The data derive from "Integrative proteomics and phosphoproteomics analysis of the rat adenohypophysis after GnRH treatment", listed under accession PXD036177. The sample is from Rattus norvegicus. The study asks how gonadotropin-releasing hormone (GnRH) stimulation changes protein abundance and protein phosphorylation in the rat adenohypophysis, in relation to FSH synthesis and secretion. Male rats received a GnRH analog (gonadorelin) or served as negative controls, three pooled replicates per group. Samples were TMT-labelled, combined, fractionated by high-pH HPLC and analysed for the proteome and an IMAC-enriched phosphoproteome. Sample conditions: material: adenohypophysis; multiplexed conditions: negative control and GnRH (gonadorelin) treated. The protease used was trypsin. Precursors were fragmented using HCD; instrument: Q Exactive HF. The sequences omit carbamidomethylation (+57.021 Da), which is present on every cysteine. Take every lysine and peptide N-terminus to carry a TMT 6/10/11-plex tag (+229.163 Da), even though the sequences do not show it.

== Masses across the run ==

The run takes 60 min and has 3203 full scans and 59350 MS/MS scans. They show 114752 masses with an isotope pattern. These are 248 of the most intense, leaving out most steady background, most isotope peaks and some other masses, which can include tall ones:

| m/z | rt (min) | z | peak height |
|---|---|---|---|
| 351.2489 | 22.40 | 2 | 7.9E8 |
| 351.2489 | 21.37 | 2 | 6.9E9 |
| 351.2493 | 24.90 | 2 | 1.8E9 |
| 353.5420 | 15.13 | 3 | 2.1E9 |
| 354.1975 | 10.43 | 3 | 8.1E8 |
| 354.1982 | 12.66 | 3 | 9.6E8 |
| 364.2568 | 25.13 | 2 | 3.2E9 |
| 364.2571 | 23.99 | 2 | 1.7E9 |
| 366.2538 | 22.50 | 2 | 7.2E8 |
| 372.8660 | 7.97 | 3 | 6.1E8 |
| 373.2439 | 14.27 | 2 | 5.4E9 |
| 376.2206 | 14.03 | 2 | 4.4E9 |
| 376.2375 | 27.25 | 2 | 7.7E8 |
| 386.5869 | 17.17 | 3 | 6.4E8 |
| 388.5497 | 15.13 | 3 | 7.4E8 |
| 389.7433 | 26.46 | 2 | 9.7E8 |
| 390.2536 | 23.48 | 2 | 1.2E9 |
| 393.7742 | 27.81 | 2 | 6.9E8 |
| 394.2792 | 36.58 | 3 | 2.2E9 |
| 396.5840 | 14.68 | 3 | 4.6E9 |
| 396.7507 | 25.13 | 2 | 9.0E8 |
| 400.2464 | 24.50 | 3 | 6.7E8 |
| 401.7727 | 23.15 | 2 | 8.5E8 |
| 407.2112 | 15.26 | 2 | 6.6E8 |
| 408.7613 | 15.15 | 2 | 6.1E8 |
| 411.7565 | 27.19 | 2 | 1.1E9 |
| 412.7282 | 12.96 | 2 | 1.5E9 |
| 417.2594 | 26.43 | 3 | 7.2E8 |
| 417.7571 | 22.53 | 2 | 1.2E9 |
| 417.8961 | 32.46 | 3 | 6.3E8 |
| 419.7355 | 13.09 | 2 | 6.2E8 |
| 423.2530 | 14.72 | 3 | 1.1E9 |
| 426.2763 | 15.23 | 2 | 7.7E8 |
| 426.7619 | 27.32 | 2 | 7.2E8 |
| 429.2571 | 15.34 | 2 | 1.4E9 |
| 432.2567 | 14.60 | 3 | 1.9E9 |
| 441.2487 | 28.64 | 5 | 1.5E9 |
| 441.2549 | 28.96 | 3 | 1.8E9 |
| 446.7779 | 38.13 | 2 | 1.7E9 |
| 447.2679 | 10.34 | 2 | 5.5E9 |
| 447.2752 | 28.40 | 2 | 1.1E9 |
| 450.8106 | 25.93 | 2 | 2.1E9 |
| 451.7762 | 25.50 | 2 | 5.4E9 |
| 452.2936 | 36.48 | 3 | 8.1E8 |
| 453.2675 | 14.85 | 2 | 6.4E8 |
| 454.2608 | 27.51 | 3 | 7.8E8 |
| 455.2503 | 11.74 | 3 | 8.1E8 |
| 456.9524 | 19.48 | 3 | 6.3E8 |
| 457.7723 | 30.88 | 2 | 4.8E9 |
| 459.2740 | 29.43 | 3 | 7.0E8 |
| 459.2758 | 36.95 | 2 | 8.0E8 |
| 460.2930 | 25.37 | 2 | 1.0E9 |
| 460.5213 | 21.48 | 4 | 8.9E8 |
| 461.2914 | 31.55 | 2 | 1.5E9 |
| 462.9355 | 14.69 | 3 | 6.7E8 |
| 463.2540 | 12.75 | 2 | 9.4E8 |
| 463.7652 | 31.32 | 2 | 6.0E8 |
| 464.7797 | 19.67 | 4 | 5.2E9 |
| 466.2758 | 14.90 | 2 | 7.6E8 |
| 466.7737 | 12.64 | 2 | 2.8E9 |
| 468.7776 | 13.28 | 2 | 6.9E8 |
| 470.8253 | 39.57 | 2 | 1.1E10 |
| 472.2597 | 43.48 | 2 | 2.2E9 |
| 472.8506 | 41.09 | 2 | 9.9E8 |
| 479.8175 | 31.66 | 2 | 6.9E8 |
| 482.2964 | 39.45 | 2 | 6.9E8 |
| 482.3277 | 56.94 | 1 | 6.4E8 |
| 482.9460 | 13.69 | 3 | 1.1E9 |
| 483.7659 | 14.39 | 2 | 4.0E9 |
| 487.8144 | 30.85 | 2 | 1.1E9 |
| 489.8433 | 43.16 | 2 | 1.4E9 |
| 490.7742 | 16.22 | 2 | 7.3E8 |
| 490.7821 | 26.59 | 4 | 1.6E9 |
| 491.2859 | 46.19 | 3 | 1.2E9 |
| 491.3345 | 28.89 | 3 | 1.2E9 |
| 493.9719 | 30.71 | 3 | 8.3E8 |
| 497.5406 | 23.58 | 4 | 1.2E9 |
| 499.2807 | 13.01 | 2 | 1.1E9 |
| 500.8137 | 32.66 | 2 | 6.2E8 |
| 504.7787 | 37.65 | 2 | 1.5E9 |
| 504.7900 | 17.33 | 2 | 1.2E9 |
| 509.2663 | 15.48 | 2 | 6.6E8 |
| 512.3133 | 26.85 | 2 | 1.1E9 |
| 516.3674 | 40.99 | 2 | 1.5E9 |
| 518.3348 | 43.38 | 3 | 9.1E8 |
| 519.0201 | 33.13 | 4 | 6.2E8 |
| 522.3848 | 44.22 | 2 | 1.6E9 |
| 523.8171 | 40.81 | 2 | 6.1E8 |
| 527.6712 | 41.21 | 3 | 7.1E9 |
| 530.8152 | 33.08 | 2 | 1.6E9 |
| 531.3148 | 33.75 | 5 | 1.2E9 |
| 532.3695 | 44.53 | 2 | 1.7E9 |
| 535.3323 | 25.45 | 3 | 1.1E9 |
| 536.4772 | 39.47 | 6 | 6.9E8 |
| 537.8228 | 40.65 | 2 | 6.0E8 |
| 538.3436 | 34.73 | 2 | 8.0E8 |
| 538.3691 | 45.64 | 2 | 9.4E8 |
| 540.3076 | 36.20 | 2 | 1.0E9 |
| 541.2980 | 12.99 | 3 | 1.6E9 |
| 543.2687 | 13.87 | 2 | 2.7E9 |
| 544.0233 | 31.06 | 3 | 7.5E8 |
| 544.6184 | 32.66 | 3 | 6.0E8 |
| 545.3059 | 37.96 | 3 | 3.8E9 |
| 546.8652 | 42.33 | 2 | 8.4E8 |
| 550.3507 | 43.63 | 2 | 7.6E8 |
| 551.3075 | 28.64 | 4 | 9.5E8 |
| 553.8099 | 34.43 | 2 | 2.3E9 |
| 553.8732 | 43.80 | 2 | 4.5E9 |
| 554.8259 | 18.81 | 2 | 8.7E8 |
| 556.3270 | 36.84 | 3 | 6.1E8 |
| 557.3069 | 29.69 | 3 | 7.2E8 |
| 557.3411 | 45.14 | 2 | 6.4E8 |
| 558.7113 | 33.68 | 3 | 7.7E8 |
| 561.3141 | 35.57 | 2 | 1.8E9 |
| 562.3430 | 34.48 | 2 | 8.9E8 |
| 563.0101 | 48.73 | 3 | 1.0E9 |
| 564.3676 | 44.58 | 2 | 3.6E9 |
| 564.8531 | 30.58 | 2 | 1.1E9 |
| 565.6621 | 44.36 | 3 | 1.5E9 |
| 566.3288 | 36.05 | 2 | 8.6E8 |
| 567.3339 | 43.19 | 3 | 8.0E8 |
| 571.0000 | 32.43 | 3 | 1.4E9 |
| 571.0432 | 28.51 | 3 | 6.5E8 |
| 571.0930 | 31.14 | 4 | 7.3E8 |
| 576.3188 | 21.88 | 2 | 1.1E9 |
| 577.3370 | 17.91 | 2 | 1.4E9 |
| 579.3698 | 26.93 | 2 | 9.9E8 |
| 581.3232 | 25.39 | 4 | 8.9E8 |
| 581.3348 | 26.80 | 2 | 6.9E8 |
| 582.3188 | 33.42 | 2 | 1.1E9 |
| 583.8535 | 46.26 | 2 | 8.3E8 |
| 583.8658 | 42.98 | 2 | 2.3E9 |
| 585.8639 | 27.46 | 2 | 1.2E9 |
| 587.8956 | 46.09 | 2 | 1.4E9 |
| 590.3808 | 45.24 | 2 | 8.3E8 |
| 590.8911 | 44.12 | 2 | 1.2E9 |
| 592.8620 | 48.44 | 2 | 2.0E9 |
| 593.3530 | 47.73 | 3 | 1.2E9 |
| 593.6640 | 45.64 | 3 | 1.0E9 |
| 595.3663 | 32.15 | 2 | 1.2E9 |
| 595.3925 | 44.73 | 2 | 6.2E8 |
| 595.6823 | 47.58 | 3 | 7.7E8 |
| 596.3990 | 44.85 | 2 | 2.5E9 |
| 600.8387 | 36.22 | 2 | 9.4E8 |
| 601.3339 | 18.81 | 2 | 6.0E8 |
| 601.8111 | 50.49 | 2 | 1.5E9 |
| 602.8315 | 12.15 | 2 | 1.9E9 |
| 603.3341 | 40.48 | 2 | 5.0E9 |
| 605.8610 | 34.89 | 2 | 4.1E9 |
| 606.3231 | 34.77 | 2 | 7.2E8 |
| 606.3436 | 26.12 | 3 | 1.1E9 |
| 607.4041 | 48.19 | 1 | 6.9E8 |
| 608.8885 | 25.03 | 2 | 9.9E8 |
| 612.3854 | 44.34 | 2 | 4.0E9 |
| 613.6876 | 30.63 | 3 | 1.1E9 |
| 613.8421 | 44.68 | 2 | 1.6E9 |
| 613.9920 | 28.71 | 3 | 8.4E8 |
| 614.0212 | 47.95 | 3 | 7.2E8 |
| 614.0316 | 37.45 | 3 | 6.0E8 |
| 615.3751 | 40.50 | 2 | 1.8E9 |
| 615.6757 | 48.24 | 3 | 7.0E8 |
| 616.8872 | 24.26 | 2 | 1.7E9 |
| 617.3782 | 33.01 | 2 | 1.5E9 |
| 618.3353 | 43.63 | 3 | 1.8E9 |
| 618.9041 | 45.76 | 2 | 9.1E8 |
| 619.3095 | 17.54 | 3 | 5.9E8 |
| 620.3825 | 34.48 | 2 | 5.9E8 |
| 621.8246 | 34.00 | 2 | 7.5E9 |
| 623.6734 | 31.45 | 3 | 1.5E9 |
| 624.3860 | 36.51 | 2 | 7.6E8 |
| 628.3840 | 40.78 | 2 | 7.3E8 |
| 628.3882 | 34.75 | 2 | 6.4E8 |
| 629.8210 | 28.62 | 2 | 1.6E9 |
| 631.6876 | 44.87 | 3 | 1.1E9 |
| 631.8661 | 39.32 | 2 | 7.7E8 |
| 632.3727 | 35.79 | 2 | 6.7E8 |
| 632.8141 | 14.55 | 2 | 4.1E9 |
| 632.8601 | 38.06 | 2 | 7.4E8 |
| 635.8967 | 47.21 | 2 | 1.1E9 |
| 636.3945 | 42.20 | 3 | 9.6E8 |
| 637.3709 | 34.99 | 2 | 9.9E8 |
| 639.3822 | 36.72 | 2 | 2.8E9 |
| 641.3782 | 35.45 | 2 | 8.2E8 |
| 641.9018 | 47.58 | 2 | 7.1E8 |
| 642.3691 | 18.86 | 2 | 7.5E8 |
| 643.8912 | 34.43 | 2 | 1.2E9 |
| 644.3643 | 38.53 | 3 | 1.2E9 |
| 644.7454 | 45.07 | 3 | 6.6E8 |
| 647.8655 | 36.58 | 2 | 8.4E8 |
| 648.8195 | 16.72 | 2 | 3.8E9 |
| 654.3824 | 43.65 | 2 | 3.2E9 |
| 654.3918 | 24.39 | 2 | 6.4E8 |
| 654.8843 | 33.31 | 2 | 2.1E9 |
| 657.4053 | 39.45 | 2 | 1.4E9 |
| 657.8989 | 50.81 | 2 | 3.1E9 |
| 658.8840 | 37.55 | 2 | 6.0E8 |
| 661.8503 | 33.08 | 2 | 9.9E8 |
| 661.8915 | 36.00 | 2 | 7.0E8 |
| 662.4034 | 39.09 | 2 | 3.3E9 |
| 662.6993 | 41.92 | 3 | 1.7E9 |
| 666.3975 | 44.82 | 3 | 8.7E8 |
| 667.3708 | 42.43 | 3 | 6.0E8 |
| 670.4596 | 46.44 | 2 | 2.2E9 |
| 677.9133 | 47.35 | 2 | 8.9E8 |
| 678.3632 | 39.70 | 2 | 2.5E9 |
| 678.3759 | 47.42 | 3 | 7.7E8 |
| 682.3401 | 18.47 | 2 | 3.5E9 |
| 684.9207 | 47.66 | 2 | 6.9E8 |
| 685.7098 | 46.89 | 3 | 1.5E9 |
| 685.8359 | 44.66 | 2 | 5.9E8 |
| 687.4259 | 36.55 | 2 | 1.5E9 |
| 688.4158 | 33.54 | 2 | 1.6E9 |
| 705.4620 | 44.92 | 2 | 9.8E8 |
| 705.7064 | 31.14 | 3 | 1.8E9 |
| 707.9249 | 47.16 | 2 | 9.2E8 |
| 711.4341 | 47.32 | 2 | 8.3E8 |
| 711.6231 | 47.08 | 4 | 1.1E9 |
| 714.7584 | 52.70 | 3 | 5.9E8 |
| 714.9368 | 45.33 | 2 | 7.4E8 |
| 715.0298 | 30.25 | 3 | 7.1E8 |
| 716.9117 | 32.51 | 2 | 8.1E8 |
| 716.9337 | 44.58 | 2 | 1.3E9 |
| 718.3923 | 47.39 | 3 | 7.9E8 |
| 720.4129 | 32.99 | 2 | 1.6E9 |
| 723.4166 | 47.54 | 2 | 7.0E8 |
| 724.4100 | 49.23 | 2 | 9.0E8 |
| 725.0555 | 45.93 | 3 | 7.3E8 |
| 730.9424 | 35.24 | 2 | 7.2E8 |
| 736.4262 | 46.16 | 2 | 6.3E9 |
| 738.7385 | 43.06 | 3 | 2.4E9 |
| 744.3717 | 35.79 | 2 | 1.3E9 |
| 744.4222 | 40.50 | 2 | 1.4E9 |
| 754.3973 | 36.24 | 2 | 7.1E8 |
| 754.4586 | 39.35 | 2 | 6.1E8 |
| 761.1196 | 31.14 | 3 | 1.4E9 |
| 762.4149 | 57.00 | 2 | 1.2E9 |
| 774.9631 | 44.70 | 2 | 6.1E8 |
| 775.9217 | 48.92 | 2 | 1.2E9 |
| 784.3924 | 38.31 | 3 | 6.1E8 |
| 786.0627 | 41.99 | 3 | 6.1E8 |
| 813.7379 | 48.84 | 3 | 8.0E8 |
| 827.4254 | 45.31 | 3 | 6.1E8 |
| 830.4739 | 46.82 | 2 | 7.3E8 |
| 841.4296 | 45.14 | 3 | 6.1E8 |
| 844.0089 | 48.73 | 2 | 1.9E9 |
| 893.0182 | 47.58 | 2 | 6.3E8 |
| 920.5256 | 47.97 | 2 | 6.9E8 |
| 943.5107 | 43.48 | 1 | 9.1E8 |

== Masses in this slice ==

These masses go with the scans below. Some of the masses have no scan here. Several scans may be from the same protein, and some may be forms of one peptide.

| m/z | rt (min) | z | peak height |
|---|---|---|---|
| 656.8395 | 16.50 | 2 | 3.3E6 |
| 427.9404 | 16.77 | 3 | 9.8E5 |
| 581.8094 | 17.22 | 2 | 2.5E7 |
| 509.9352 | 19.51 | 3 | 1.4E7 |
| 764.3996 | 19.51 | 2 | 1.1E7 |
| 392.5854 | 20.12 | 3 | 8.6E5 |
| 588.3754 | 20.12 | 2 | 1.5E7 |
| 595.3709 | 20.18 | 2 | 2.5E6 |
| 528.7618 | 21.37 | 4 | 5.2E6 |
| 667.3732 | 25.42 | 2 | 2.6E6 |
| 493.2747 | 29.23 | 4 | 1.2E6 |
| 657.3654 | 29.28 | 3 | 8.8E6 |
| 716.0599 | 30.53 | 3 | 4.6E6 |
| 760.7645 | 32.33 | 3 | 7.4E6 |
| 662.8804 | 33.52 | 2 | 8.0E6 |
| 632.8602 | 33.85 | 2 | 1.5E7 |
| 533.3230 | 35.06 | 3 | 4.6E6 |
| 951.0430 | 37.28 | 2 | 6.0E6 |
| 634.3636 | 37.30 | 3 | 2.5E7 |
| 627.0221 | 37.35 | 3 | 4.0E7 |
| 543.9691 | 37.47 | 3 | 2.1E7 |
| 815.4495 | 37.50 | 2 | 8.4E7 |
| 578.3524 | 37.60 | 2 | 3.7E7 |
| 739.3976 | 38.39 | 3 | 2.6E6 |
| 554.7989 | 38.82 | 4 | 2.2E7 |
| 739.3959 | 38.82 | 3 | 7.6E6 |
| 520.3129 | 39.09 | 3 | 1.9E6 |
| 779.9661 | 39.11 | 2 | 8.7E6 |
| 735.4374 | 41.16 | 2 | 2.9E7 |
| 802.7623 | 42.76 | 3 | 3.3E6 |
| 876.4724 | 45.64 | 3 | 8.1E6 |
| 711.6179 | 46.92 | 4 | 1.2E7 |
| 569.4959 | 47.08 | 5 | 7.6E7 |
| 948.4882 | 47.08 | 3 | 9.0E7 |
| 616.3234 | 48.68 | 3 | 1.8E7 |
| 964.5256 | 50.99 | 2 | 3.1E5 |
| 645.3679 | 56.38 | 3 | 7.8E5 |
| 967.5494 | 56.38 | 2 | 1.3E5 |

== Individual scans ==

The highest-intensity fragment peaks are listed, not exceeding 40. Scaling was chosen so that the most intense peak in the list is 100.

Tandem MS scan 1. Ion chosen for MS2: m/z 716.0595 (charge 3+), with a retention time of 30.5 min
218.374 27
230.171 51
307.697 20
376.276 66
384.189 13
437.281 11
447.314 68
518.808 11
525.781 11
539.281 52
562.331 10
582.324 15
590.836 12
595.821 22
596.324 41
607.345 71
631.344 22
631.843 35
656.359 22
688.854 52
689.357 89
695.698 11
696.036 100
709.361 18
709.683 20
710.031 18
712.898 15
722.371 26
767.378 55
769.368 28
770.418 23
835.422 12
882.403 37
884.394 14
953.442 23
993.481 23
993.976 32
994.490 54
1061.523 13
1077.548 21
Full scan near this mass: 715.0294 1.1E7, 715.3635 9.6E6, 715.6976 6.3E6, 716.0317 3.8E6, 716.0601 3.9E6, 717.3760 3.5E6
Shortlist:
  KTGQYSGMLDCAK (prob. 0.99)
From: Mitochondrial adenyl nucleotide antiporter SLC25A25 (Slc25a25, Q8K3P6)
Peak assignments: tag ion at 230.171; y1 at 376.276; b4^2 at 437.281; y2 at 447.314; b5^2 at 518.808; b6^2 at 562.331; b7-NH3^2 at 582.324; b7^2 at 590.836; y3 at 607.345; b8^2 at 656.359; b9^2 at 712.898; y4 at 722.371; b10^2 at 770.418
Likely co-fragmented peptide: LRDNYGELADCCAK (3+, m/z 715.03): y4 at 767.378; y5 at 882.403; y6 at 953.442; b7 at 1077.548

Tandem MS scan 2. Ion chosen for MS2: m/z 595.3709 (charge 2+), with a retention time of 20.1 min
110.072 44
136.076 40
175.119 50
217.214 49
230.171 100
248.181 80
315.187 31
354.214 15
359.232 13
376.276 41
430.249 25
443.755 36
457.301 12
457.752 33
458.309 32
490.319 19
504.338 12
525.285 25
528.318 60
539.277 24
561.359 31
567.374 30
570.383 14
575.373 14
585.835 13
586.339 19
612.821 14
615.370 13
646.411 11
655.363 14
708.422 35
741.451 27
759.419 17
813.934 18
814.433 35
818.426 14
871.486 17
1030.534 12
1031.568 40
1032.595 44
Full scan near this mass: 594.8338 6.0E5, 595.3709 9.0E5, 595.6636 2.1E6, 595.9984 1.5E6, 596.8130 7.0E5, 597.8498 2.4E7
Shortlist:
  GGSLAAGAK (prob. 0.90)
From: Chromodomain-helicase-DNA-binding protein 5 (Chd5, D3ZD32)
Peak assignments: tag ion at 230.171; y1 at 376.276; y3 at 504.338; y4 at 575.373; b5 at 615.370; y5 at 646.411

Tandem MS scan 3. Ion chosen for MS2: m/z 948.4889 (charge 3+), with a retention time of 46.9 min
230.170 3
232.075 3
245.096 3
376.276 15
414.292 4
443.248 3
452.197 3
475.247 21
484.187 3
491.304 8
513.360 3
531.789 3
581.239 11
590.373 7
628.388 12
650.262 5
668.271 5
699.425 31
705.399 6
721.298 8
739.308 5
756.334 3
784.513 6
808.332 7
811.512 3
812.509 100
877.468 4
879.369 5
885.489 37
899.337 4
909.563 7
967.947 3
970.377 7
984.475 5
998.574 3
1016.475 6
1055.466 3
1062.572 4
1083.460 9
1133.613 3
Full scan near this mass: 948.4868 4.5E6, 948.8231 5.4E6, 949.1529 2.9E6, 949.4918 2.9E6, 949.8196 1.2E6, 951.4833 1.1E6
Shortlist:
  AIVDALPPPCESACALPM(+15.99)DVDK (prob. 0.99)
From: inorganic diphosphatase (Ppa1, Q499R7)
Peak assignments: tag ion at 230.170; int AC at 232.075; int PM(+15.99) at 245.096; y1 at 376.276; b2 at 414.292; y6-CH4SO^2 at 443.248; int PPPC at 452.197; y6^2 at 475.247; int PPCE at 484.187; y2 at 491.304; b3 at 513.360; y7^2 at 531.789; int PPPCE at 581.239; y3 at 590.373; b4 at 628.388; int PPPCES at 668.271; b5 at 699.425; y4 at 705.399; a6 at 784.513; b6 at 812.509; y6-CH4SO at 885.489; b7 at 909.563; y15^2 at 967.947; y16-CH4SO^2 at 984.475; y7-CH4SO at 998.574; y16^2 at 1016.475; y7 at 1062.572; y8 at 1133.613

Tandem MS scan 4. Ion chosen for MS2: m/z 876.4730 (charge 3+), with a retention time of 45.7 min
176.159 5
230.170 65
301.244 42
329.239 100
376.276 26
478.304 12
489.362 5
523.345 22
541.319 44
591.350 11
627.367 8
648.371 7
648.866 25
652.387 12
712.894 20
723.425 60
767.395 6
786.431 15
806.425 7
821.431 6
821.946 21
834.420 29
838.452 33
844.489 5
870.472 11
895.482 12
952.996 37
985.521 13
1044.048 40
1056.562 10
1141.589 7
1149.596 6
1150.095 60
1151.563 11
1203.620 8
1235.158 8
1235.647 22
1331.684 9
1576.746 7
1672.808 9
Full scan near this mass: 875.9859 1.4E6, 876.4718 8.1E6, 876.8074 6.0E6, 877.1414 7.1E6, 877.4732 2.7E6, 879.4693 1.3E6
Shortlist:
  VPDGKPENEFAFN(+0.98)AEFK (prob. 0.99)
From: inorganic diphosphatase (Ppa1, Q499R7)
Peak assignments: tag ion at 230.170; a1 at 301.244; b1 at 329.239; y1 at 376.276; b5^2 at 478.304; y2 at 523.345; b3 at 541.319; b7^2 at 591.350; int PDGK at 627.367; b8^2 at 648.371; y3 at 652.387; b9^2 at 712.894; y4 at 723.425; b10^2 at 786.431; y5-NH3 at 821.431; b11^2 at 821.946; y5 at 838.452; p-H2O^3 at 870.472; b12^2 at 895.482; b13^2 at 952.996; y6 at 985.521; y14^2 at 1044.048; y7 at 1056.562; y16^2 at 1150.095; y8 at 1203.620; y12 at 1672.808

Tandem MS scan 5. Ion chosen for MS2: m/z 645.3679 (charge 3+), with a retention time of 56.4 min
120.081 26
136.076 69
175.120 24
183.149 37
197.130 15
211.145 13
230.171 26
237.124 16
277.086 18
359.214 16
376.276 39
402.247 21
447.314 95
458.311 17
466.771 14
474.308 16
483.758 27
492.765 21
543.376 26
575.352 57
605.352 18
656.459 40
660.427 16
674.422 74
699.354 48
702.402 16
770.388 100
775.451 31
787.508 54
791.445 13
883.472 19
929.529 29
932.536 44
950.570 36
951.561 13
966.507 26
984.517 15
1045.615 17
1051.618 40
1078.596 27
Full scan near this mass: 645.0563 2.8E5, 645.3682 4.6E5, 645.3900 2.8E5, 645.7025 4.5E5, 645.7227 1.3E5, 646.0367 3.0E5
Shortlist:
  EPGEGAITYLVTSVLR (prob. 0.99)
From: BWK3 (Q5VLR6)
Peak assignments: imm. Y at 136.076; y1 at 175.120; tag ion at 230.171; b1 at 359.214; y4 at 474.308; y5 at 575.352; y6 at 674.422; b5 at 699.354; y13-H2O^2 at 702.402; b6 at 770.388; y7 at 787.508; b7 at 883.472; y8 at 950.570; b8-H2O at 966.507; b8 at 984.517; y9 at 1051.618

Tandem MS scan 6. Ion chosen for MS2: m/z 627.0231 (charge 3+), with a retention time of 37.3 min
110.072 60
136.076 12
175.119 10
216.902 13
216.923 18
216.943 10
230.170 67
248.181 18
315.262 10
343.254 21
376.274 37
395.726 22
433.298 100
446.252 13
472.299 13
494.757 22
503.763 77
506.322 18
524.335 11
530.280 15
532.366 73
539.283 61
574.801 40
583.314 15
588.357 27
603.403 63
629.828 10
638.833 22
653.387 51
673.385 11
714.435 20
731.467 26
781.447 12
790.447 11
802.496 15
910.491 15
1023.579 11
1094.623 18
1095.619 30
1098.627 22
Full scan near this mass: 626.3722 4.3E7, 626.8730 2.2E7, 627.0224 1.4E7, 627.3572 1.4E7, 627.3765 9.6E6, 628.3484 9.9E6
Shortlist:
  LYFHTDAAQAVGK (prob. 0.99)
From: Cysteine desulfurase (Nfs1, Q99P39)
Peak assignments: imm. H at 110.072; imm. Y at 136.076; tag ion at 230.170; a1 at 315.262; b1 at 343.254; y1 at 376.274; b4^2 at 395.726; y2 at 433.298; b5^2 at 446.252; b6-H2O^2 at 494.757; b6^2 at 503.763; b2 at 506.322; b7-H2O^2 at 530.280; y3 at 532.366; b7^2 at 539.283; b8^2 at 574.801; y4 at 603.403; b9-H2O^2 at 629.828; b9^2 at 638.833; b3 at 653.387; y5-NH3 at 714.435; y5 at 731.467; b4 at 790.447; y6 at 802.496

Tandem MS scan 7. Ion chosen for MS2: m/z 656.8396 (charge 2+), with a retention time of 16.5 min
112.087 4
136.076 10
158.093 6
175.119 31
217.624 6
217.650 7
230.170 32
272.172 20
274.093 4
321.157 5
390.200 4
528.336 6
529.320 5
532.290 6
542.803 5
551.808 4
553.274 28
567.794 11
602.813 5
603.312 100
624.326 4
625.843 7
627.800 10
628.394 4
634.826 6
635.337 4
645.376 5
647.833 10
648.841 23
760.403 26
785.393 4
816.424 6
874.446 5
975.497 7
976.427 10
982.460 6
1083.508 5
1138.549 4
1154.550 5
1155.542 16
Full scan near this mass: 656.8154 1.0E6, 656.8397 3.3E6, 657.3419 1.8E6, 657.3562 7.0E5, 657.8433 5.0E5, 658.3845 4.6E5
Shortlist:
  TSNIDNTYR (prob. 0.99)
From: tRNA (guanine(37)-N1)-methyltransferase (Trmt5, A6HC55)
Peak assignments: imm. R-NH3 at 112.087; imm. Y at 136.076; y1-NH3 at 158.093; y1 at 175.119; tag ion at 230.170; y2-NH3 at 321.157; b3 at 532.290; y4 at 553.274; b4 at 645.376; p-H2O^2 at 647.833; b5 at 760.403; b6 at 874.446; b7 at 975.497; y8 at 982.460; b8 at 1138.549

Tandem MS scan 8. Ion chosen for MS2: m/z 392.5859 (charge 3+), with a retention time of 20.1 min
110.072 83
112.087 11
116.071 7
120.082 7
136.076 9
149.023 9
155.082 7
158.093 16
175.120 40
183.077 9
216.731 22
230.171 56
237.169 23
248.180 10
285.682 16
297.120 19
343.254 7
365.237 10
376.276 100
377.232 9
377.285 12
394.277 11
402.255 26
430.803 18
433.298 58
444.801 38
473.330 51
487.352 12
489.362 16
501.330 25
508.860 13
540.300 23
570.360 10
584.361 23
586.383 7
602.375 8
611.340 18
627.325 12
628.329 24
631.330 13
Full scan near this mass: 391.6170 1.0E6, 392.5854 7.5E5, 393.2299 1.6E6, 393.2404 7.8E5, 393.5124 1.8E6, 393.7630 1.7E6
Shortlist:
  TAVTTPK (prob. 0.98)
From: Active breakpoint cluster region-related protein (Abr, A0A0G2JTR4)
Peak assignments: tag ion at 230.171; y2^2 at 237.169; y1 at 376.276; b2 at 402.255; y2 at 473.330; b3 at 501.330; b4-H2O at 584.361; b4 at 602.375

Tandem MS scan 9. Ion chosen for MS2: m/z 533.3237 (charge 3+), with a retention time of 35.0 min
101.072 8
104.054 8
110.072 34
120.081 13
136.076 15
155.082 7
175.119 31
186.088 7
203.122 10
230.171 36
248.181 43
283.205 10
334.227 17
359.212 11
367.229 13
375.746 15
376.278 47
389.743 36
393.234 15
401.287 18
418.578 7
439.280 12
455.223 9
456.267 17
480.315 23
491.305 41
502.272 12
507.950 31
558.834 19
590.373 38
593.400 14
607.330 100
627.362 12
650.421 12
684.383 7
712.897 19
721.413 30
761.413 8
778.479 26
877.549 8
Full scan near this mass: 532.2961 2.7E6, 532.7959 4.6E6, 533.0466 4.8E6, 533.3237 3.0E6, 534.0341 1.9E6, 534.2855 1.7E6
Shortlist:
  HLIGQVMVDK (prob. 0.99)
From: tRNA (guanine(37)-N1)-methyltransferase (Trmt5, A6HC55)
Peak assignments: imm. Q at 101.072; imm. M at 104.054; imm. H at 110.072; int GQ at 186.088; tag ion at 230.171; b1 at 367.229; y1 at 376.278; b5^2 at 389.743; b6^2 at 439.280; b2 at 480.315; y2 at 491.305; y3 at 590.373; b3 at 593.400; b4 at 650.421; y4 at 721.413; b5 at 778.479; b6 at 877.549

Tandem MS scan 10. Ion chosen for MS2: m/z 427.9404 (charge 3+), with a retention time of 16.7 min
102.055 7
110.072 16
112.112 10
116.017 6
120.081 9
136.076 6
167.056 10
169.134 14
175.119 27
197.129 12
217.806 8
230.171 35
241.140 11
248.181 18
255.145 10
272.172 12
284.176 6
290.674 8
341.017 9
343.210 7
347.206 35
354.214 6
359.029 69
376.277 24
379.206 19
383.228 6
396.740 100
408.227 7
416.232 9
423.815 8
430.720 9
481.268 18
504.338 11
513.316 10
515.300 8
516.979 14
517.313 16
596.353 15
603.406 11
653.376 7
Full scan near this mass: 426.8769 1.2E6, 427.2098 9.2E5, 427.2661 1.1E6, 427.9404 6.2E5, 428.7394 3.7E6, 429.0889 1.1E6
Shortlist:
  GGHVVVQK (prob. 0.98)
From: Vesicular glutamate transporter 1 (Slc17a7, Q62634)
Peak assignments: imm. H at 110.072; tag ion at 230.171; b3^2 at 241.140; b4^2 at 290.674; y1 at 376.277; b3 at 481.268; y2 at 504.338; y3 at 603.406

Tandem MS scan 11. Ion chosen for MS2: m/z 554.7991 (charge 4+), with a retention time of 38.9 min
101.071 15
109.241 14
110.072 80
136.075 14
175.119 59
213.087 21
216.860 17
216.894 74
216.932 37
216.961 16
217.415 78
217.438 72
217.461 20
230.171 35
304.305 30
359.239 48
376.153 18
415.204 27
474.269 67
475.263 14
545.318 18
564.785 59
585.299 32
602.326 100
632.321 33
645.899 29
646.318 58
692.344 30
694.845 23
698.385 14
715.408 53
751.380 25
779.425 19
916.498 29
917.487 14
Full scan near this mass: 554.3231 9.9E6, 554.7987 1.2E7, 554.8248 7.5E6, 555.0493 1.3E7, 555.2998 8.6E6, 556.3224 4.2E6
Shortlist:
  HTPVDHPDYPLLQDALR (prob. 0.99)
From: Active breakpoint cluster region-related protein (Abr, A0A0G2JTR4)
Peak assignments: imm. Q at 101.071; imm. H at 110.072; imm. Y at 136.075; y1 at 175.119; int PD at 213.087; tag ion at 230.171; y3 at 359.239; int PDY at 376.153; y4 at 474.269; b8^2 at 564.785; y5-NH3 at 585.299; y5 at 602.326; b9^2 at 646.318; b10^2 at 694.845; y6-NH3 at 698.385; y6 at 715.408; b11^2 at 751.380; b5 at 779.425

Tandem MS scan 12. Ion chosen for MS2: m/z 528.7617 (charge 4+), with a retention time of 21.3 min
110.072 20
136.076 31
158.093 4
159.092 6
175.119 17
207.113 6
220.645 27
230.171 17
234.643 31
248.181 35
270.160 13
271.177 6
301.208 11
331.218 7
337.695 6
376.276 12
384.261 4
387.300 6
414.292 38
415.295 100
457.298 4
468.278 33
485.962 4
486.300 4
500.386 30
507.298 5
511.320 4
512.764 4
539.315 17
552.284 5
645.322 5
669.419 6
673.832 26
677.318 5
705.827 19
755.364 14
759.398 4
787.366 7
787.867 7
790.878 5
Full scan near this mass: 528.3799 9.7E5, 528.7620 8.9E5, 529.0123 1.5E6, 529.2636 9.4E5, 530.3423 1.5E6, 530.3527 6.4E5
Shortlist: no confident match

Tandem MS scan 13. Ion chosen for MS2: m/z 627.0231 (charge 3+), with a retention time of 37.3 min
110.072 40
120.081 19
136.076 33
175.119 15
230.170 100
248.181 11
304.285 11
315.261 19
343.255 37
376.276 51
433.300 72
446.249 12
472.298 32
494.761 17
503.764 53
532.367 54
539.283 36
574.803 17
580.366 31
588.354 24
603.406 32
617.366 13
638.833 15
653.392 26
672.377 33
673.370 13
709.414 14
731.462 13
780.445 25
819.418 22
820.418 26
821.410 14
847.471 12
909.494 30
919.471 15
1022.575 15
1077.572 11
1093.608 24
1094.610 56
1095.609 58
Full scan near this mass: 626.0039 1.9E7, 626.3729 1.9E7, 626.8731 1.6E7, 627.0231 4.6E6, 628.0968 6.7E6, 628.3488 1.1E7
Same precursor as scan 6 and at about the same time. The peaks in common include that scan's b7^2, b8^2, b9^2, y1, y2, y3, y4 and y5.
Shortlist:
  LYFHTDAAQAVGK (prob. 0.99)
From: Cysteine desulfurase (Nfs1, Q99P39)
Peak assignments: imm. H at 110.072; imm. F at 120.081; imm. Y at 136.076; tag ion at 230.170; a1 at 315.261; b1 at 343.255; y1 at 376.276; y2 at 433.300; b5^2 at 446.249; b6-H2O^2 at 494.761; b6^2 at 503.764; y3 at 532.367; b7^2 at 539.283; b8^2 at 574.803; y4 at 603.406; b9^2 at 638.833; b3 at 653.392; y5 at 731.462; b7 at 1077.572
Likely co-fragmented peptide: LEAEFGK (2+, m/z 626.37): b2 at 472.298; y3 at 580.366; b4 at 672.377; y4 at 709.414; y5 at 780.445; y6 at 909.494

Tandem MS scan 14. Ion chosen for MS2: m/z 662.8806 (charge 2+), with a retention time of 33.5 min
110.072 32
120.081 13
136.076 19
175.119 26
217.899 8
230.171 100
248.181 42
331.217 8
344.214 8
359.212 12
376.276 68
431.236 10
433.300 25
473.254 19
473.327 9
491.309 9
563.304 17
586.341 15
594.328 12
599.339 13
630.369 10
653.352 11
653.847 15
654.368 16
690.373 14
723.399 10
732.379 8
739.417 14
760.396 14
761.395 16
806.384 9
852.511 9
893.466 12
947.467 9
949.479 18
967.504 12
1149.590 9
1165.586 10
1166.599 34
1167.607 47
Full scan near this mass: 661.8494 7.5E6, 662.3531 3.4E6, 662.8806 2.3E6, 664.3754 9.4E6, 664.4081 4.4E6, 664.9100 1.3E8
Shortlist:
  NEITFDK (prob. 0.98)
From: G protein-coupled receptor kinase 3 (Grk3, P26819)
Peak assignments: imm. F at 120.081; tag ion at 230.171; b1 at 344.214; y1 at 376.276; b2 at 473.254; y2 at 491.309; b3 at 586.341; p-NH3^2 at 654.368; y4 at 739.417; y5 at 852.511; b6 at 949.479

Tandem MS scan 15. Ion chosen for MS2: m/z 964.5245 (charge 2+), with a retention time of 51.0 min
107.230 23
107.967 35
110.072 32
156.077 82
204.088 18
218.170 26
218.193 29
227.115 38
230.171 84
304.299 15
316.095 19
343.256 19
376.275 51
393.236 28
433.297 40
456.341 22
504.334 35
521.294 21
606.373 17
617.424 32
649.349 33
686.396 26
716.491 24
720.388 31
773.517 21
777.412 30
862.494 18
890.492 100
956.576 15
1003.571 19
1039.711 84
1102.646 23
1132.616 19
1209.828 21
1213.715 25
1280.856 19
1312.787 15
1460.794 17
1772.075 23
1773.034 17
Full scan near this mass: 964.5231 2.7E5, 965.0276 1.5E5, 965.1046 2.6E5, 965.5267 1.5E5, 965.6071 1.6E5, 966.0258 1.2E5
Shortlist:
  LIFGIDDESLQQIAH (prob. 0.98)
From: Immunity-related GTPase family M protein (Irgm, Q6AYC2)
Peak assignments: imm. H at 110.072; y1 at 156.077; y2 at 227.115; tag ion at 230.171; b1 at 343.256; b2 at 456.341; b5 at 773.517; b7 at 1003.571; b8 at 1132.616; b11 at 1460.794

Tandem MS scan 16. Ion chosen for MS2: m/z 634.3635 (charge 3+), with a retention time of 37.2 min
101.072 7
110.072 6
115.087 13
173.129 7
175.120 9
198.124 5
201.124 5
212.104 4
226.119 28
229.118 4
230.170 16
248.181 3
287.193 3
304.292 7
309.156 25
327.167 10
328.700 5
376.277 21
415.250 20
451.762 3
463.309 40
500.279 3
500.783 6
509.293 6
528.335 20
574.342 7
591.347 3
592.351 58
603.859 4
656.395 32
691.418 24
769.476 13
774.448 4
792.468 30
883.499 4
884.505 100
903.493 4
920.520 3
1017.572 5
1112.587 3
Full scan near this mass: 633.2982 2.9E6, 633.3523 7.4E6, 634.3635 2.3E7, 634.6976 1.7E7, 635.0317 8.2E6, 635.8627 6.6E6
Shortlist:
  GQIQLDPQTVESK (prob. 0.99)
From: Active breakpoint cluster region-related protein (Abr, A0A0G2JTR4)
Peak assignments: imm. Q at 101.072; int TV-CO at 173.129; int PQ-CO at 198.124; int TV at 201.124; int PQ at 226.119; int LD at 229.118; tag ion at 230.170; b1 at 287.193; int PQT-H2O at 309.156; int PQT at 327.167; y1 at 376.277; b2 at 415.250; y6-H2O^2 at 451.762; y2 at 463.309; y7-NH3^2 at 500.783; y7^2 at 509.293; b3 at 528.335; y3-H2O at 574.342; y3 at 592.351; b4 at 656.395; y4 at 691.418; b5 at 769.476; y5-H2O at 774.448; y5 at 792.468; b6 at 884.505; y6-NH3 at 903.493; y6 at 920.520; y7 at 1017.572

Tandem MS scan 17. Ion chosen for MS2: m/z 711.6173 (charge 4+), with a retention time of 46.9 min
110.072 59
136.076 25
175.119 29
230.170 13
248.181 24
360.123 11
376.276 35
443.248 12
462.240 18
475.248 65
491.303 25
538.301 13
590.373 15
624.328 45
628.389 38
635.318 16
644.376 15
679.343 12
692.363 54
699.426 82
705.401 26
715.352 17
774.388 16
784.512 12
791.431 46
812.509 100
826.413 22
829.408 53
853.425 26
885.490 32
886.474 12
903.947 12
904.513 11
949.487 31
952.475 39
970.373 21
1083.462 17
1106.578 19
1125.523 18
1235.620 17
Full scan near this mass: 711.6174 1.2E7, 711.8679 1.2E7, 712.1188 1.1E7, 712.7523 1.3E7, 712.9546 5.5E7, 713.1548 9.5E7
The same neutral mass as scan 3, at another charge and at about the same time. Recurring here: scan 3's b4, b5, b6, y1, y2, y3, y4 and y6^2.
Shortlist:
  AIVDALPPPCESACALPM(+15.99)DVDK (prob. 0.90)
From: inorganic diphosphatase (Ppa1, Q499R7)
Peak assignments: tag ion at 230.170; int PM(+15.99)D at 360.123; y1 at 376.276; y6-CH4SO^2 at 443.248; y6^2 at 475.248; y2 at 491.303; y3 at 590.373; b4 at 628.389; b5 at 699.426; y4 at 705.401; a6 at 784.512; b6 at 812.509; y6-CH4SO at 885.490; y6 at 949.487

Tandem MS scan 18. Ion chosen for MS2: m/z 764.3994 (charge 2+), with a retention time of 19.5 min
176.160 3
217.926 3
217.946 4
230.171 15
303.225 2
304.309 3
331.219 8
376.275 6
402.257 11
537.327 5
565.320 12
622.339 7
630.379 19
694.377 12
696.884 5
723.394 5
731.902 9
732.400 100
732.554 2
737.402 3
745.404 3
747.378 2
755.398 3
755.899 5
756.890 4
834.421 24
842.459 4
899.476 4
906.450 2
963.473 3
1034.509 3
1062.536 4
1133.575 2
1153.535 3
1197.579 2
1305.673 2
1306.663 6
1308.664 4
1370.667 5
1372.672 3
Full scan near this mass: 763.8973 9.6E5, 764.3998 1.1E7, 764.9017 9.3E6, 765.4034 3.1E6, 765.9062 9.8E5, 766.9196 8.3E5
Shortlist:
  TAYGPN(+0.98)GM(+15.99)NK (prob. 0.99)
From: T-complex protein 1 subunit theta (Cct8, D4ACB8)
Peak assignments: tag ion at 230.171; a1 at 303.225; b1 at 331.219; y1 at 376.275; b2 at 402.257; a3 at 537.327; b3 at 565.320; b4 at 622.339; y4-CH4SO at 630.379; y4 at 694.377; p-CH4SO^2 at 732.400; y5-CH4SO at 745.404; p-H2O^2 at 755.398; p-H2O^2 M+1 at 755.899; b6 at 834.421; y6-CH4SO at 842.459; y7-CH4SO at 899.476; y6 at 906.450; y7 at 963.473; y8-CH4SO at 1062.536; y9-CH4SO at 1133.575; y9 at 1197.579

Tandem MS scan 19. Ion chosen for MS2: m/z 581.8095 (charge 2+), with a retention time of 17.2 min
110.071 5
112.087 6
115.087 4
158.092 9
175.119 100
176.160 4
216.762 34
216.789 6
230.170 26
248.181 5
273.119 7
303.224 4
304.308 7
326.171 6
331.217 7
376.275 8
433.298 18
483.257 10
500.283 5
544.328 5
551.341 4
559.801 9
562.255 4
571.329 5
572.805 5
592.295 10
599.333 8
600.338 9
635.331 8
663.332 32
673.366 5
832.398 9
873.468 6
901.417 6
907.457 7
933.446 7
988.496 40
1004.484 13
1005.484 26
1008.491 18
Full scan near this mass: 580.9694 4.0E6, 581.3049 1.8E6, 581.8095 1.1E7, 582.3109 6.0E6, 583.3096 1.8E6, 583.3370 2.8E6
Shortlist:
  TCTAPLDR (prob. 0.98)
From: Mitochondrial adenyl nucleotide antiporter SLC25A25 (Slc25a25, Q8K3P6)
Peak assignments: imm. R-NH3 at 112.087; y1-NH3 at 158.092; y1 at 175.119; tag ion at 230.170; y2-NH3 at 273.119; a1 at 303.224; int PLD at 326.171; b1 at 331.217; y4-NH3 at 483.257; y4 at 500.283; p-H2O^2 at 572.805; b3 at 592.295; b4 at 663.332; y7 at 832.398; b6 at 873.468; b7 at 988.496

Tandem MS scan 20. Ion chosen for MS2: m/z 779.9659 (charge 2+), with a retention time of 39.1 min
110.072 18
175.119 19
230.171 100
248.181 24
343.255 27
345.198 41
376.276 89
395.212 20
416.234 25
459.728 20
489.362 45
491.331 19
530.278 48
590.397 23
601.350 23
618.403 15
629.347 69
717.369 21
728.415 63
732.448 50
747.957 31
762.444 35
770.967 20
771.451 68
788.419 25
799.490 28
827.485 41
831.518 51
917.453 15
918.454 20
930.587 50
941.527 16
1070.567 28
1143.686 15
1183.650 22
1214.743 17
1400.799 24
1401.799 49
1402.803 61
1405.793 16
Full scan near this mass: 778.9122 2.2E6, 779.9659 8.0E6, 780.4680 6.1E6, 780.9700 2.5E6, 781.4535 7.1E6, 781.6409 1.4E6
Shortlist:
  DANVVVNELK (prob. 0.99)
From: Acetyl-coenzyme A synthetase (Acss1, D3ZZN3)
Peak assignments: tag ion at 230.171; b1 at 345.198; y1 at 376.276; b2 at 416.234; y2 at 489.362; b3 at 530.278; a4 at 601.350; y3 at 618.403; b4 at 629.347; b5 at 728.415; y4 at 732.448; p-H2O^2 at 770.967; p-NH3^2 at 771.451; a6 at 799.490; b6 at 827.485; y5 at 831.518; y6 at 930.587; b7 at 941.527; b8 at 1070.567; y8 at 1143.686; b9 at 1183.650; y9 at 1214.743

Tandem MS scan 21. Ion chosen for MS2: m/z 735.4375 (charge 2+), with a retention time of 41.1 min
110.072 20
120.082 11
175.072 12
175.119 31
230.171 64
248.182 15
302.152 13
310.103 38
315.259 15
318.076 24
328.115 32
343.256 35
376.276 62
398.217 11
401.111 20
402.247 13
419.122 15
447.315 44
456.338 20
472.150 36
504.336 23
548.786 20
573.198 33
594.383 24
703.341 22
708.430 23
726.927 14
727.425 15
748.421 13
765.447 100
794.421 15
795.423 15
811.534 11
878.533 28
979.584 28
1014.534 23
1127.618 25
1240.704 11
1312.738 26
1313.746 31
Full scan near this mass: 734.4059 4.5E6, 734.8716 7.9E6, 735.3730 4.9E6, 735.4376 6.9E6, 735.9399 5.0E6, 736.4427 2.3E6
Shortlist:
  LIQNIQENIR (prob. 0.99)
From: Immunity-related GTPase family M protein (Irgm, Q6AYC2)
Peak assignments: y1 at 175.119; tag ion at 230.171; a1 at 315.259; b1 at 343.256; y3 at 402.247; b2 at 456.338; p-NH3^2 at 726.927; p-NH3^2 M+1 at 727.425; b5 at 811.534; y8 at 1014.534; y9 at 1127.618

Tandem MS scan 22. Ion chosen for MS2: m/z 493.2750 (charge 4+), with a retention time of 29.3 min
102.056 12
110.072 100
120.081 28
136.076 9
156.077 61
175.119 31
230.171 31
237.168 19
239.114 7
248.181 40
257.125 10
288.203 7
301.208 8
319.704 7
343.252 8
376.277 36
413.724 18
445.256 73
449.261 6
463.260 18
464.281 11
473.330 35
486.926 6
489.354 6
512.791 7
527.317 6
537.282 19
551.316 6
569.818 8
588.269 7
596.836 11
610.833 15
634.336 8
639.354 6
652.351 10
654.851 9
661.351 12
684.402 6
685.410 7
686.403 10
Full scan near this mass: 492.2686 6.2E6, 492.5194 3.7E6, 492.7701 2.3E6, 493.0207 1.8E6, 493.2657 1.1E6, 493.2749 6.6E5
Shortlist:
  SPHFQVVNEETPK (prob. 0.99)
From: RAB GTPase activating protein 1 (Rabgap1, D3ZX42)
Peak assignments: imm. E at 102.056; imm. H at 110.072; imm. F at 120.081; tag ion at 230.171; y2^2 at 237.168; y1 at 376.277; b5^2 at 413.724; b6^2 at 463.260; y2 at 473.330; b7^2 at 512.791; b3 at 551.316; b8^2 at 569.818; b9^2 at 634.336; y4-H2O at 685.410; y4-NH3 at 686.403

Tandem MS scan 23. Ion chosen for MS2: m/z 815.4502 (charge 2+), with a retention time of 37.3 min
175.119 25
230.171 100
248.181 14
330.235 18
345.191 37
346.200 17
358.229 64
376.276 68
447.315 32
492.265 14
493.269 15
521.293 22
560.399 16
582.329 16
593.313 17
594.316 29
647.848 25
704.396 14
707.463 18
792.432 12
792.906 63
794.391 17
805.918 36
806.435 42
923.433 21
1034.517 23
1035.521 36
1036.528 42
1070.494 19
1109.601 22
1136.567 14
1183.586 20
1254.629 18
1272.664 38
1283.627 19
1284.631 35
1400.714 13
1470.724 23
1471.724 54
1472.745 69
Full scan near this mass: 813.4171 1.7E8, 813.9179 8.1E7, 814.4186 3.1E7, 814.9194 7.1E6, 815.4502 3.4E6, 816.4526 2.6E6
Shortlist:
  QYGSEEFLAK (prob. 0.99)
From: T-complex protein 1 subunit theta (Cct8, D4ACB8)
Peak assignments: tag ion at 230.171; a1 at 330.235; b1 at 358.229; y1 at 376.276; y2 at 447.315; b2 at 521.293; y3 at 560.399; y4 at 707.463; b5 at 794.391; p-H2O^2 at 806.435; b6 at 923.433; b7 at 1070.494; y8 at 1109.601; b8 at 1183.586; b9 at 1254.629; y9 at 1272.664

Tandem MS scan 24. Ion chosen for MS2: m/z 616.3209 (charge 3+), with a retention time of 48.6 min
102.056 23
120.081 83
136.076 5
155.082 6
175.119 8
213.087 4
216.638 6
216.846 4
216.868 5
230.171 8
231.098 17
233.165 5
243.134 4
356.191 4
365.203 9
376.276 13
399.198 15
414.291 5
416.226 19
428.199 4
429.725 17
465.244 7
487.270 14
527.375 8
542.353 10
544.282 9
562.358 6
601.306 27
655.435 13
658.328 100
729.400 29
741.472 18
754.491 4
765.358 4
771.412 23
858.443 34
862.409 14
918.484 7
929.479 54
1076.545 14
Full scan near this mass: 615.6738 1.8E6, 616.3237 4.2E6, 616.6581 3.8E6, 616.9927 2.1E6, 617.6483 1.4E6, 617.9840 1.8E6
Shortlist:
  AADELEAFLGGGAPGSR (prob. 0.99)
From: Rab-like protein 6 (Rabl6, A6JT87)
Peak assignments: imm. E at 102.056; imm. F at 120.081; int PG at 155.082; y1 at 175.119; tag ion at 230.171; int EL at 243.134; y4-NH3 at 399.198; y4 at 416.226; b3 at 487.270; y6 at 544.282; y7 at 601.306; y8 at 658.328; b5 at 729.400; y9 at 771.412; b6 at 858.443; y10 at 918.484; b7 at 929.479; b8 at 1076.545
Likely co-fragmented peptide: AILVDLEPGTMDSVR (3+, m/z 615.67): b2 at 414.291; b3 at 527.375; b5 at 741.472; y7 at 765.358; y8 at 862.409

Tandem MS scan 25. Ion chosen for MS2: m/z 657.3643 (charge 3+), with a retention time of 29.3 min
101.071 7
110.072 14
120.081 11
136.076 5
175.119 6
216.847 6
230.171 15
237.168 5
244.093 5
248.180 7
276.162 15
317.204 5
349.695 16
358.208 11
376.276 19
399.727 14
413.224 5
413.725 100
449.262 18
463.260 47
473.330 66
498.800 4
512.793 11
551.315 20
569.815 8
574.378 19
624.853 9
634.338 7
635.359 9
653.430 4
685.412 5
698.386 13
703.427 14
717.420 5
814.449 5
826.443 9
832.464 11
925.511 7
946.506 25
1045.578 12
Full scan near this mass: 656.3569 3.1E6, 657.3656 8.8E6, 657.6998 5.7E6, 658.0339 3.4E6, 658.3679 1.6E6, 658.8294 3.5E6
The same neutral mass as scan 22, at another charge and at about the same time. Shared peaks include scan 22's b5^2, b6^2, b7^2, b8^2, b9^2, y1, y2 and y2^2.
Shortlist:
  SPHFQVVNEETPK (prob. 0.99)
From: RAB GTPase activating protein 1 (Rabgap1, D3ZX42)
Peak assignments: imm. Q at 101.071; imm. H at 110.072; imm. F at 120.081; tag ion at 230.171; y2^2 at 237.168; int NE at 244.093; b3^2 at 276.162; b1 at 317.204; b4^2 at 349.695; y1 at 376.276; b5^2 at 413.725; b6^2 at 463.260; y2 at 473.330; b7^2 at 512.793; b3 at 551.315; b8^2 at 569.815; y3 at 574.378; b9^2 at 634.338; y4-H2O at 685.412; b4 at 698.386; y4 at 703.427; y5-H2O at 814.449; b5 at 826.443; y5 at 832.464; b6 at 925.511; y6 at 946.506; y7 at 1045.578

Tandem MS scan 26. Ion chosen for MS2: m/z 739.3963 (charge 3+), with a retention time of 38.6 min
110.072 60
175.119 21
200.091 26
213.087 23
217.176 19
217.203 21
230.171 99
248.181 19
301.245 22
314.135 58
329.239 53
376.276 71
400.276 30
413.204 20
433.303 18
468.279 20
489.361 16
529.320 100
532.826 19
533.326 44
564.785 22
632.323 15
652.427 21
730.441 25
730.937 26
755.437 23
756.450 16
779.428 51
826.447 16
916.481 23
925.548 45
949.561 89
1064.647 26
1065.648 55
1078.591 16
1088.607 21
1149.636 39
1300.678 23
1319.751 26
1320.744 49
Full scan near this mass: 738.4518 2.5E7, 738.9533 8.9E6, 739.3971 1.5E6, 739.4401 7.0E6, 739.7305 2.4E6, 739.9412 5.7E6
The same neutral mass as scan 11, in a different charge state and at about the same time. The peaks in common include scan 11's b5, b8^2 and y1.
Shortlist:
  HTPVDHPDYPLLQDALR (prob. 0.90)
From: Active breakpoint cluster region-related protein (Abr, A0A0G2JTR4)
Peak assignments: imm. H at 110.072; y1 at 175.119; tag ion at 230.171; int TPVD at 413.204; b2 at 468.279; b8^2 at 564.785; b5 at 779.428; b6 at 916.481; y8 at 925.548; y9 at 1088.607; y11 at 1300.678

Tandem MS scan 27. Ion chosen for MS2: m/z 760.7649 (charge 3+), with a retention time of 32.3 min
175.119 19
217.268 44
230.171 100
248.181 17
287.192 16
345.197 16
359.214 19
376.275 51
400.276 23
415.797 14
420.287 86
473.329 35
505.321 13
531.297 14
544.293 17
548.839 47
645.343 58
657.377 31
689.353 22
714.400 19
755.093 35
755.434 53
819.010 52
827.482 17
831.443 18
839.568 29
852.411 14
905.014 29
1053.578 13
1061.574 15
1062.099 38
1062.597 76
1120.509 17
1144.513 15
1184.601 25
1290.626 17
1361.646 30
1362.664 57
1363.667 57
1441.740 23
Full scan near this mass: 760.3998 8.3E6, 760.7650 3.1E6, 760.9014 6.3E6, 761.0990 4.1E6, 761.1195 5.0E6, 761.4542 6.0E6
Shortlist:
  DQALGLQNDQEPPLKR (prob. 0.99)
From: tRNA (guanine(37)-N1)-methyltransferase (Trmt5, A6HC55)
Peak assignments: y1 at 175.119; tag ion at 230.171; b1 at 345.197; y5^2 at 420.287; b3 at 544.293; y7^2 at 548.839; b4 at 657.377; b5 at 714.400; p-NH3^3 at 755.093; p-NH3^3 M+1 at 755.434; b6 at 827.482; y5 at 839.568; b15^2 at 1053.578; b9 at 1184.601
Likely co-fragmented peptide: GICEYYEK (2+, m/z 760.40): y1 at 376.275; b2 at 400.276; y2 at 505.321; b4 at 689.353; y4 at 831.443; b5 at 852.411; b7 at 1144.513

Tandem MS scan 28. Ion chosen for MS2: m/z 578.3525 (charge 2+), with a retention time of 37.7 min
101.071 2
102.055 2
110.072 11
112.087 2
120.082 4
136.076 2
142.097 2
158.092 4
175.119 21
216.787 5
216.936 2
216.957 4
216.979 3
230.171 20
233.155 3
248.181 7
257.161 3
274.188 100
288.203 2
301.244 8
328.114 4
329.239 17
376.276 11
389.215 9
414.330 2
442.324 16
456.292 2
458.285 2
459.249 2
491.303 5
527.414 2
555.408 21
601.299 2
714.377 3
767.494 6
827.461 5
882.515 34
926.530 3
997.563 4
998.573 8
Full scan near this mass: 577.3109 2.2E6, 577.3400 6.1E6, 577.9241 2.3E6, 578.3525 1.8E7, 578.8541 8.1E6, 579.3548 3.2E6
Shortlist:
  VILPDDVR (prob. 0.99)
From: Rab-like protein 6 (Rabl6, A6JT87)
Peak assignments: imm. R-NH3 at 112.087; y1-NH3 at 158.092; y1 at 175.119; tag ion at 230.171; y2-NH3 at 257.161; y2 at 274.188; a1 at 301.244; int PDD at 328.114; b1 at 329.239; y3 at 389.215; a2 at 414.330; b2 at 442.324; a3 at 527.414; b3 at 555.408; y5 at 601.299; y6 at 714.377; b5 at 767.494; y7 at 827.461; b6 at 882.515

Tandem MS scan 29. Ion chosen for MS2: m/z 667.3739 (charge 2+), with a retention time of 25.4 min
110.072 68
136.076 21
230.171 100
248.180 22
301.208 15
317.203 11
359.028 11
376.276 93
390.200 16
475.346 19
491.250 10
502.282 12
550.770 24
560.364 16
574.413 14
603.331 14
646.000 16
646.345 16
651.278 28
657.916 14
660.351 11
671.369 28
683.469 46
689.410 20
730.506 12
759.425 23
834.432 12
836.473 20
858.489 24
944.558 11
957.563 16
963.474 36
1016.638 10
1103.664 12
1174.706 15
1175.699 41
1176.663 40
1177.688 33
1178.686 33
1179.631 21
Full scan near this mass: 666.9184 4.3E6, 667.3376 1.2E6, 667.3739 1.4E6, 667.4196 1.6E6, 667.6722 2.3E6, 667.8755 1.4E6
Shortlist:
  CTCPPLK (prob. 0.90)
From: Chromodomain-helicase-DNA-binding protein 5 (Chd5, D3ZD32)
Peak assignments: tag ion at 230.171; y1 at 376.276; b1 at 390.200; b2 at 491.250; b3 at 651.278; y4 at 683.469; y6 at 944.558
Likely co-fragmented peptide: SGGATGVVVK (2+, m/z 666.92): y2 at 475.346; b4 at 502.282; y3 at 574.413; b5 at 603.331; b6 at 660.351; y5 at 730.506; b7 at 759.425; b8 at 858.489; b9 at 957.563; y9 at 1016.638

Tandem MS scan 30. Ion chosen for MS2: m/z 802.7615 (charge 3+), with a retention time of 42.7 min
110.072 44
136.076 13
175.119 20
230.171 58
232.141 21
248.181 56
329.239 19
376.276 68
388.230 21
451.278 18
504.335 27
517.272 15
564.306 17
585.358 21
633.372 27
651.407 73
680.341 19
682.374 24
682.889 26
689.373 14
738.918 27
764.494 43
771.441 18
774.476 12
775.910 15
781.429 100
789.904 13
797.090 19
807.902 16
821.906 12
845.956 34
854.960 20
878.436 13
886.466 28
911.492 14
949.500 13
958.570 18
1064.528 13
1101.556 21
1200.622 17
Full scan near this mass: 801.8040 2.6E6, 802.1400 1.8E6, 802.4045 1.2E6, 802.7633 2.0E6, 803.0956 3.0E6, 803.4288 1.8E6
Shortlist:
  VQQWDSQVTM(+15.99)GHLFQK (prob. 0.99)
From: Active breakpoint cluster region-related protein (Abr, A0A0G2JTR4)
Peak assignments: imm. H at 110.072; tag ion at 230.171; b1 at 329.239; y1 at 376.276; y5^2 at 451.278; y2 at 504.335; b3 at 585.358; y3 at 651.407; y4 at 764.494; b4 at 771.441; p-CH4SO^3 at 781.429; p-NH3^3 at 797.090; b12^2 at 821.906; b13^2 at 878.436; b5 at 886.466; y6 at 958.570; b7 at 1101.556; b8 at 1200.622

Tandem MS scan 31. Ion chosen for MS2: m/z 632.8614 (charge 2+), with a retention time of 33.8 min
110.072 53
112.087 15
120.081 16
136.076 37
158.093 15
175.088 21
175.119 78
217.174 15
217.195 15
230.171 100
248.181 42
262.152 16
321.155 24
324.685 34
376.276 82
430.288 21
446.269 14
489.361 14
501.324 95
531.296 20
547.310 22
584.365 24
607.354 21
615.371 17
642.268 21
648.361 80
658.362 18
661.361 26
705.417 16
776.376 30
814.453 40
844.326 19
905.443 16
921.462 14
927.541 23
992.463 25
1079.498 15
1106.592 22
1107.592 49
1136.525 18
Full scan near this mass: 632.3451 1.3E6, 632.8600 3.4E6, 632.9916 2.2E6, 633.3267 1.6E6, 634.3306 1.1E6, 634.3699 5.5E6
Shortlist:
  GIEEVGIYR (prob. 0.98)
From: Active breakpoint cluster region-related protein (Abr, A0A0G2JTR4)
Peak assignments: imm. R-NH3 at 112.087; imm. Y at 136.076; y1-NH3 at 158.093; y1 at 175.119; tag ion at 230.171; y2-NH3 at 321.155; a3 at 501.324; y5 at 607.354; b4 at 658.362; b6 at 814.453; b7 at 927.541
Likely co-fragmented peptide: SLAM(+15.99)LGSSEDNTALSR (3+, m/z 632.99): y2 at 262.152; b2 at 430.288; b4 at 648.361; y6 at 661.361; y9 at 992.463; y10 at 1079.498; y11 at 1136.525

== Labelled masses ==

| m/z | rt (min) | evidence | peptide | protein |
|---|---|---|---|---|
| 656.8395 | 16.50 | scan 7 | TSNIDNTYR | Trmt5 |
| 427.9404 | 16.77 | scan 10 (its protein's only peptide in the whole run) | GGHVVVQK | Slc17a7 (rests on one peptide) |
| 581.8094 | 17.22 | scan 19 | TCTAPLDR | Slc25a25 |
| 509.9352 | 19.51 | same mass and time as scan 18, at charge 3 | TAYGPN(+0.98)GM(+15.99)NK | Cct8 |
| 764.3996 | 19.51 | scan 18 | TAYGPN(+0.98)GM(+15.99)NK | Cct8 |
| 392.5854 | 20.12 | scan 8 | TAVTTPK | Abr |
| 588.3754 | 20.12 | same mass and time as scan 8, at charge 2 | TAVTTPK | Abr |
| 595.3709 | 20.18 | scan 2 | GGSLAAGAK | Chd5 |
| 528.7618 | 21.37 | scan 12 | not assigned | - |
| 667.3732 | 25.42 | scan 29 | CTCPPLK | Chd5 |
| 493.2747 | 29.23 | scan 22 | SPHFQVVNEETPK | Rabgap1 |
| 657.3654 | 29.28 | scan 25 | SPHFQVVNEETPK | Rabgap1 |
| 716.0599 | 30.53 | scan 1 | KTGQYSGMLDCAK | Slc25a25 |
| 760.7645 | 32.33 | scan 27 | DQALGLQNDQEPPLKR | Trmt5 |
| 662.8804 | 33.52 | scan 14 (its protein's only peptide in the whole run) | NEITFDK | Grk3 (rests on one peptide) |
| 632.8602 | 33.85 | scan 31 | GIEEVGIYR | Abr |
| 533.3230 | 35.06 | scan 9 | HLIGQVMVDK | Trmt5 |
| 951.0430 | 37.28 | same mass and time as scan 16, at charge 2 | GQIQLDPQTVESK | Abr |
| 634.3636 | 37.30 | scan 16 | GQIQLDPQTVESK | Abr |
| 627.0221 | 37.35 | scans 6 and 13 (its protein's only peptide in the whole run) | LYFHTDAAQAVGK | Nfs1 (rests on one peptide) |
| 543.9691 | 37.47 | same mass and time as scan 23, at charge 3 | QYGSEEFLAK | Cct8 |
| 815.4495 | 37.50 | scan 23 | QYGSEEFLAK | Cct8 |
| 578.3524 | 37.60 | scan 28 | VILPDDVR | Rabl6 |
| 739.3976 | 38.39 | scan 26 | HTPVDHPDYPLLQDALR | Abr |
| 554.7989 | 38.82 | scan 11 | HTPVDHPDYPLLQDALR | Abr |
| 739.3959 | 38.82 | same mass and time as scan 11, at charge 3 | HTPVDHPDYPLLQDALR | Abr |
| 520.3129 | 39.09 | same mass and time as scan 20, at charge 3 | DANVVVNELK | Acss1 |
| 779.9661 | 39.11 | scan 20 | DANVVVNELK | Acss1 |
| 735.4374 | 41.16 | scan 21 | LIQNIQENIR | Irgm |
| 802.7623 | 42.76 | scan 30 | VQQWDSQVTM(+15.99)GHLFQK | Abr |
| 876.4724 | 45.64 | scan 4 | VPDGKPENEFAFN(+0.98)AEFK | Ppa1 |
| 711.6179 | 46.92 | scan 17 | AIVDALPPPCESACALPM(+15.99)DVDK | Ppa1 |
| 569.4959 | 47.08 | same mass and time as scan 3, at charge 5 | AIVDALPPPCESACALPM(+15.99)DVDK | Ppa1 |
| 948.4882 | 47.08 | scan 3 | AIVDALPPPCESACALPM(+15.99)DVDK | Ppa1 |
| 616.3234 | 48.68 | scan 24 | AADELEAFLGGGAPGSR | Rabl6 |
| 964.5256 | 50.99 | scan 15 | LIFGIDDESLQQIAH | Irgm |
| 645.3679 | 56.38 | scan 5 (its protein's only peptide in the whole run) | EPGEGAITYLVTSVLR | BWK3 (Q5VLR6) (rests on one peptide) |
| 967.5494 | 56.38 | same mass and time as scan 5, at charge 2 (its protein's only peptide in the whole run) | EPGEGAITYLVTSVLR | BWK3 (Q5VLR6) (rests on one peptide) |

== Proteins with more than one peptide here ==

- Scans 1 and 19: 2 peptides of Mitochondrial adenyl nucleotide antiporter SLC25A25 (Slc25a25, Q8K3P6). These scans cover residues 202-209 and 312-324 of its 469 residues.
- Scans 2 and 29: 2 peptides of Chromodomain-helicase-DNA-binding protein 5 (Chd5, D3ZD32). These scans cover residues 458-464 and 1225-1233 of its 1948 residues.
- Scans 3, 4 and 17: 2 peptides of inorganic diphosphatase (Ppa1, Q499R7). These scans cover residues 237-253 and 303-324 of its 331 residues.
- Scans 7, 9 and 27: 3 peptides of tRNA (guanine(37)-N1)-methyltransferase (Trmt5, A6HC55). These scans cover residues 212-221, 232-240 and 468-483 of its 500 residues.
- Scans 8, 11, 16, 26, 30 and 31: 5 peptides of Active breakpoint cluster region-related protein (Abr, A0A0G2JTR4). These scans cover residues 161-176, 256-272, 290-296, 594-606 and 675-683 of its 859 residues.
- Scans 15 and 21: 2 peptides of Immunity-related GTPase family M protein (Irgm, Q6AYC2). These scans cover residues 208-217 and 311-325 of its 411 residues.
- Scans 18 and 23: 2 peptides of T-complex protein 1 subunit theta (Cct8, D4ACB8). These scans cover residues 45-54 and 172-181 of its 548 residues.
- Scans 24 and 28: 2 peptides of Rab-like protein 6 (Rabl6, A6JT87). These scans cover residues 185-192 and 705-721 of its 731 residues.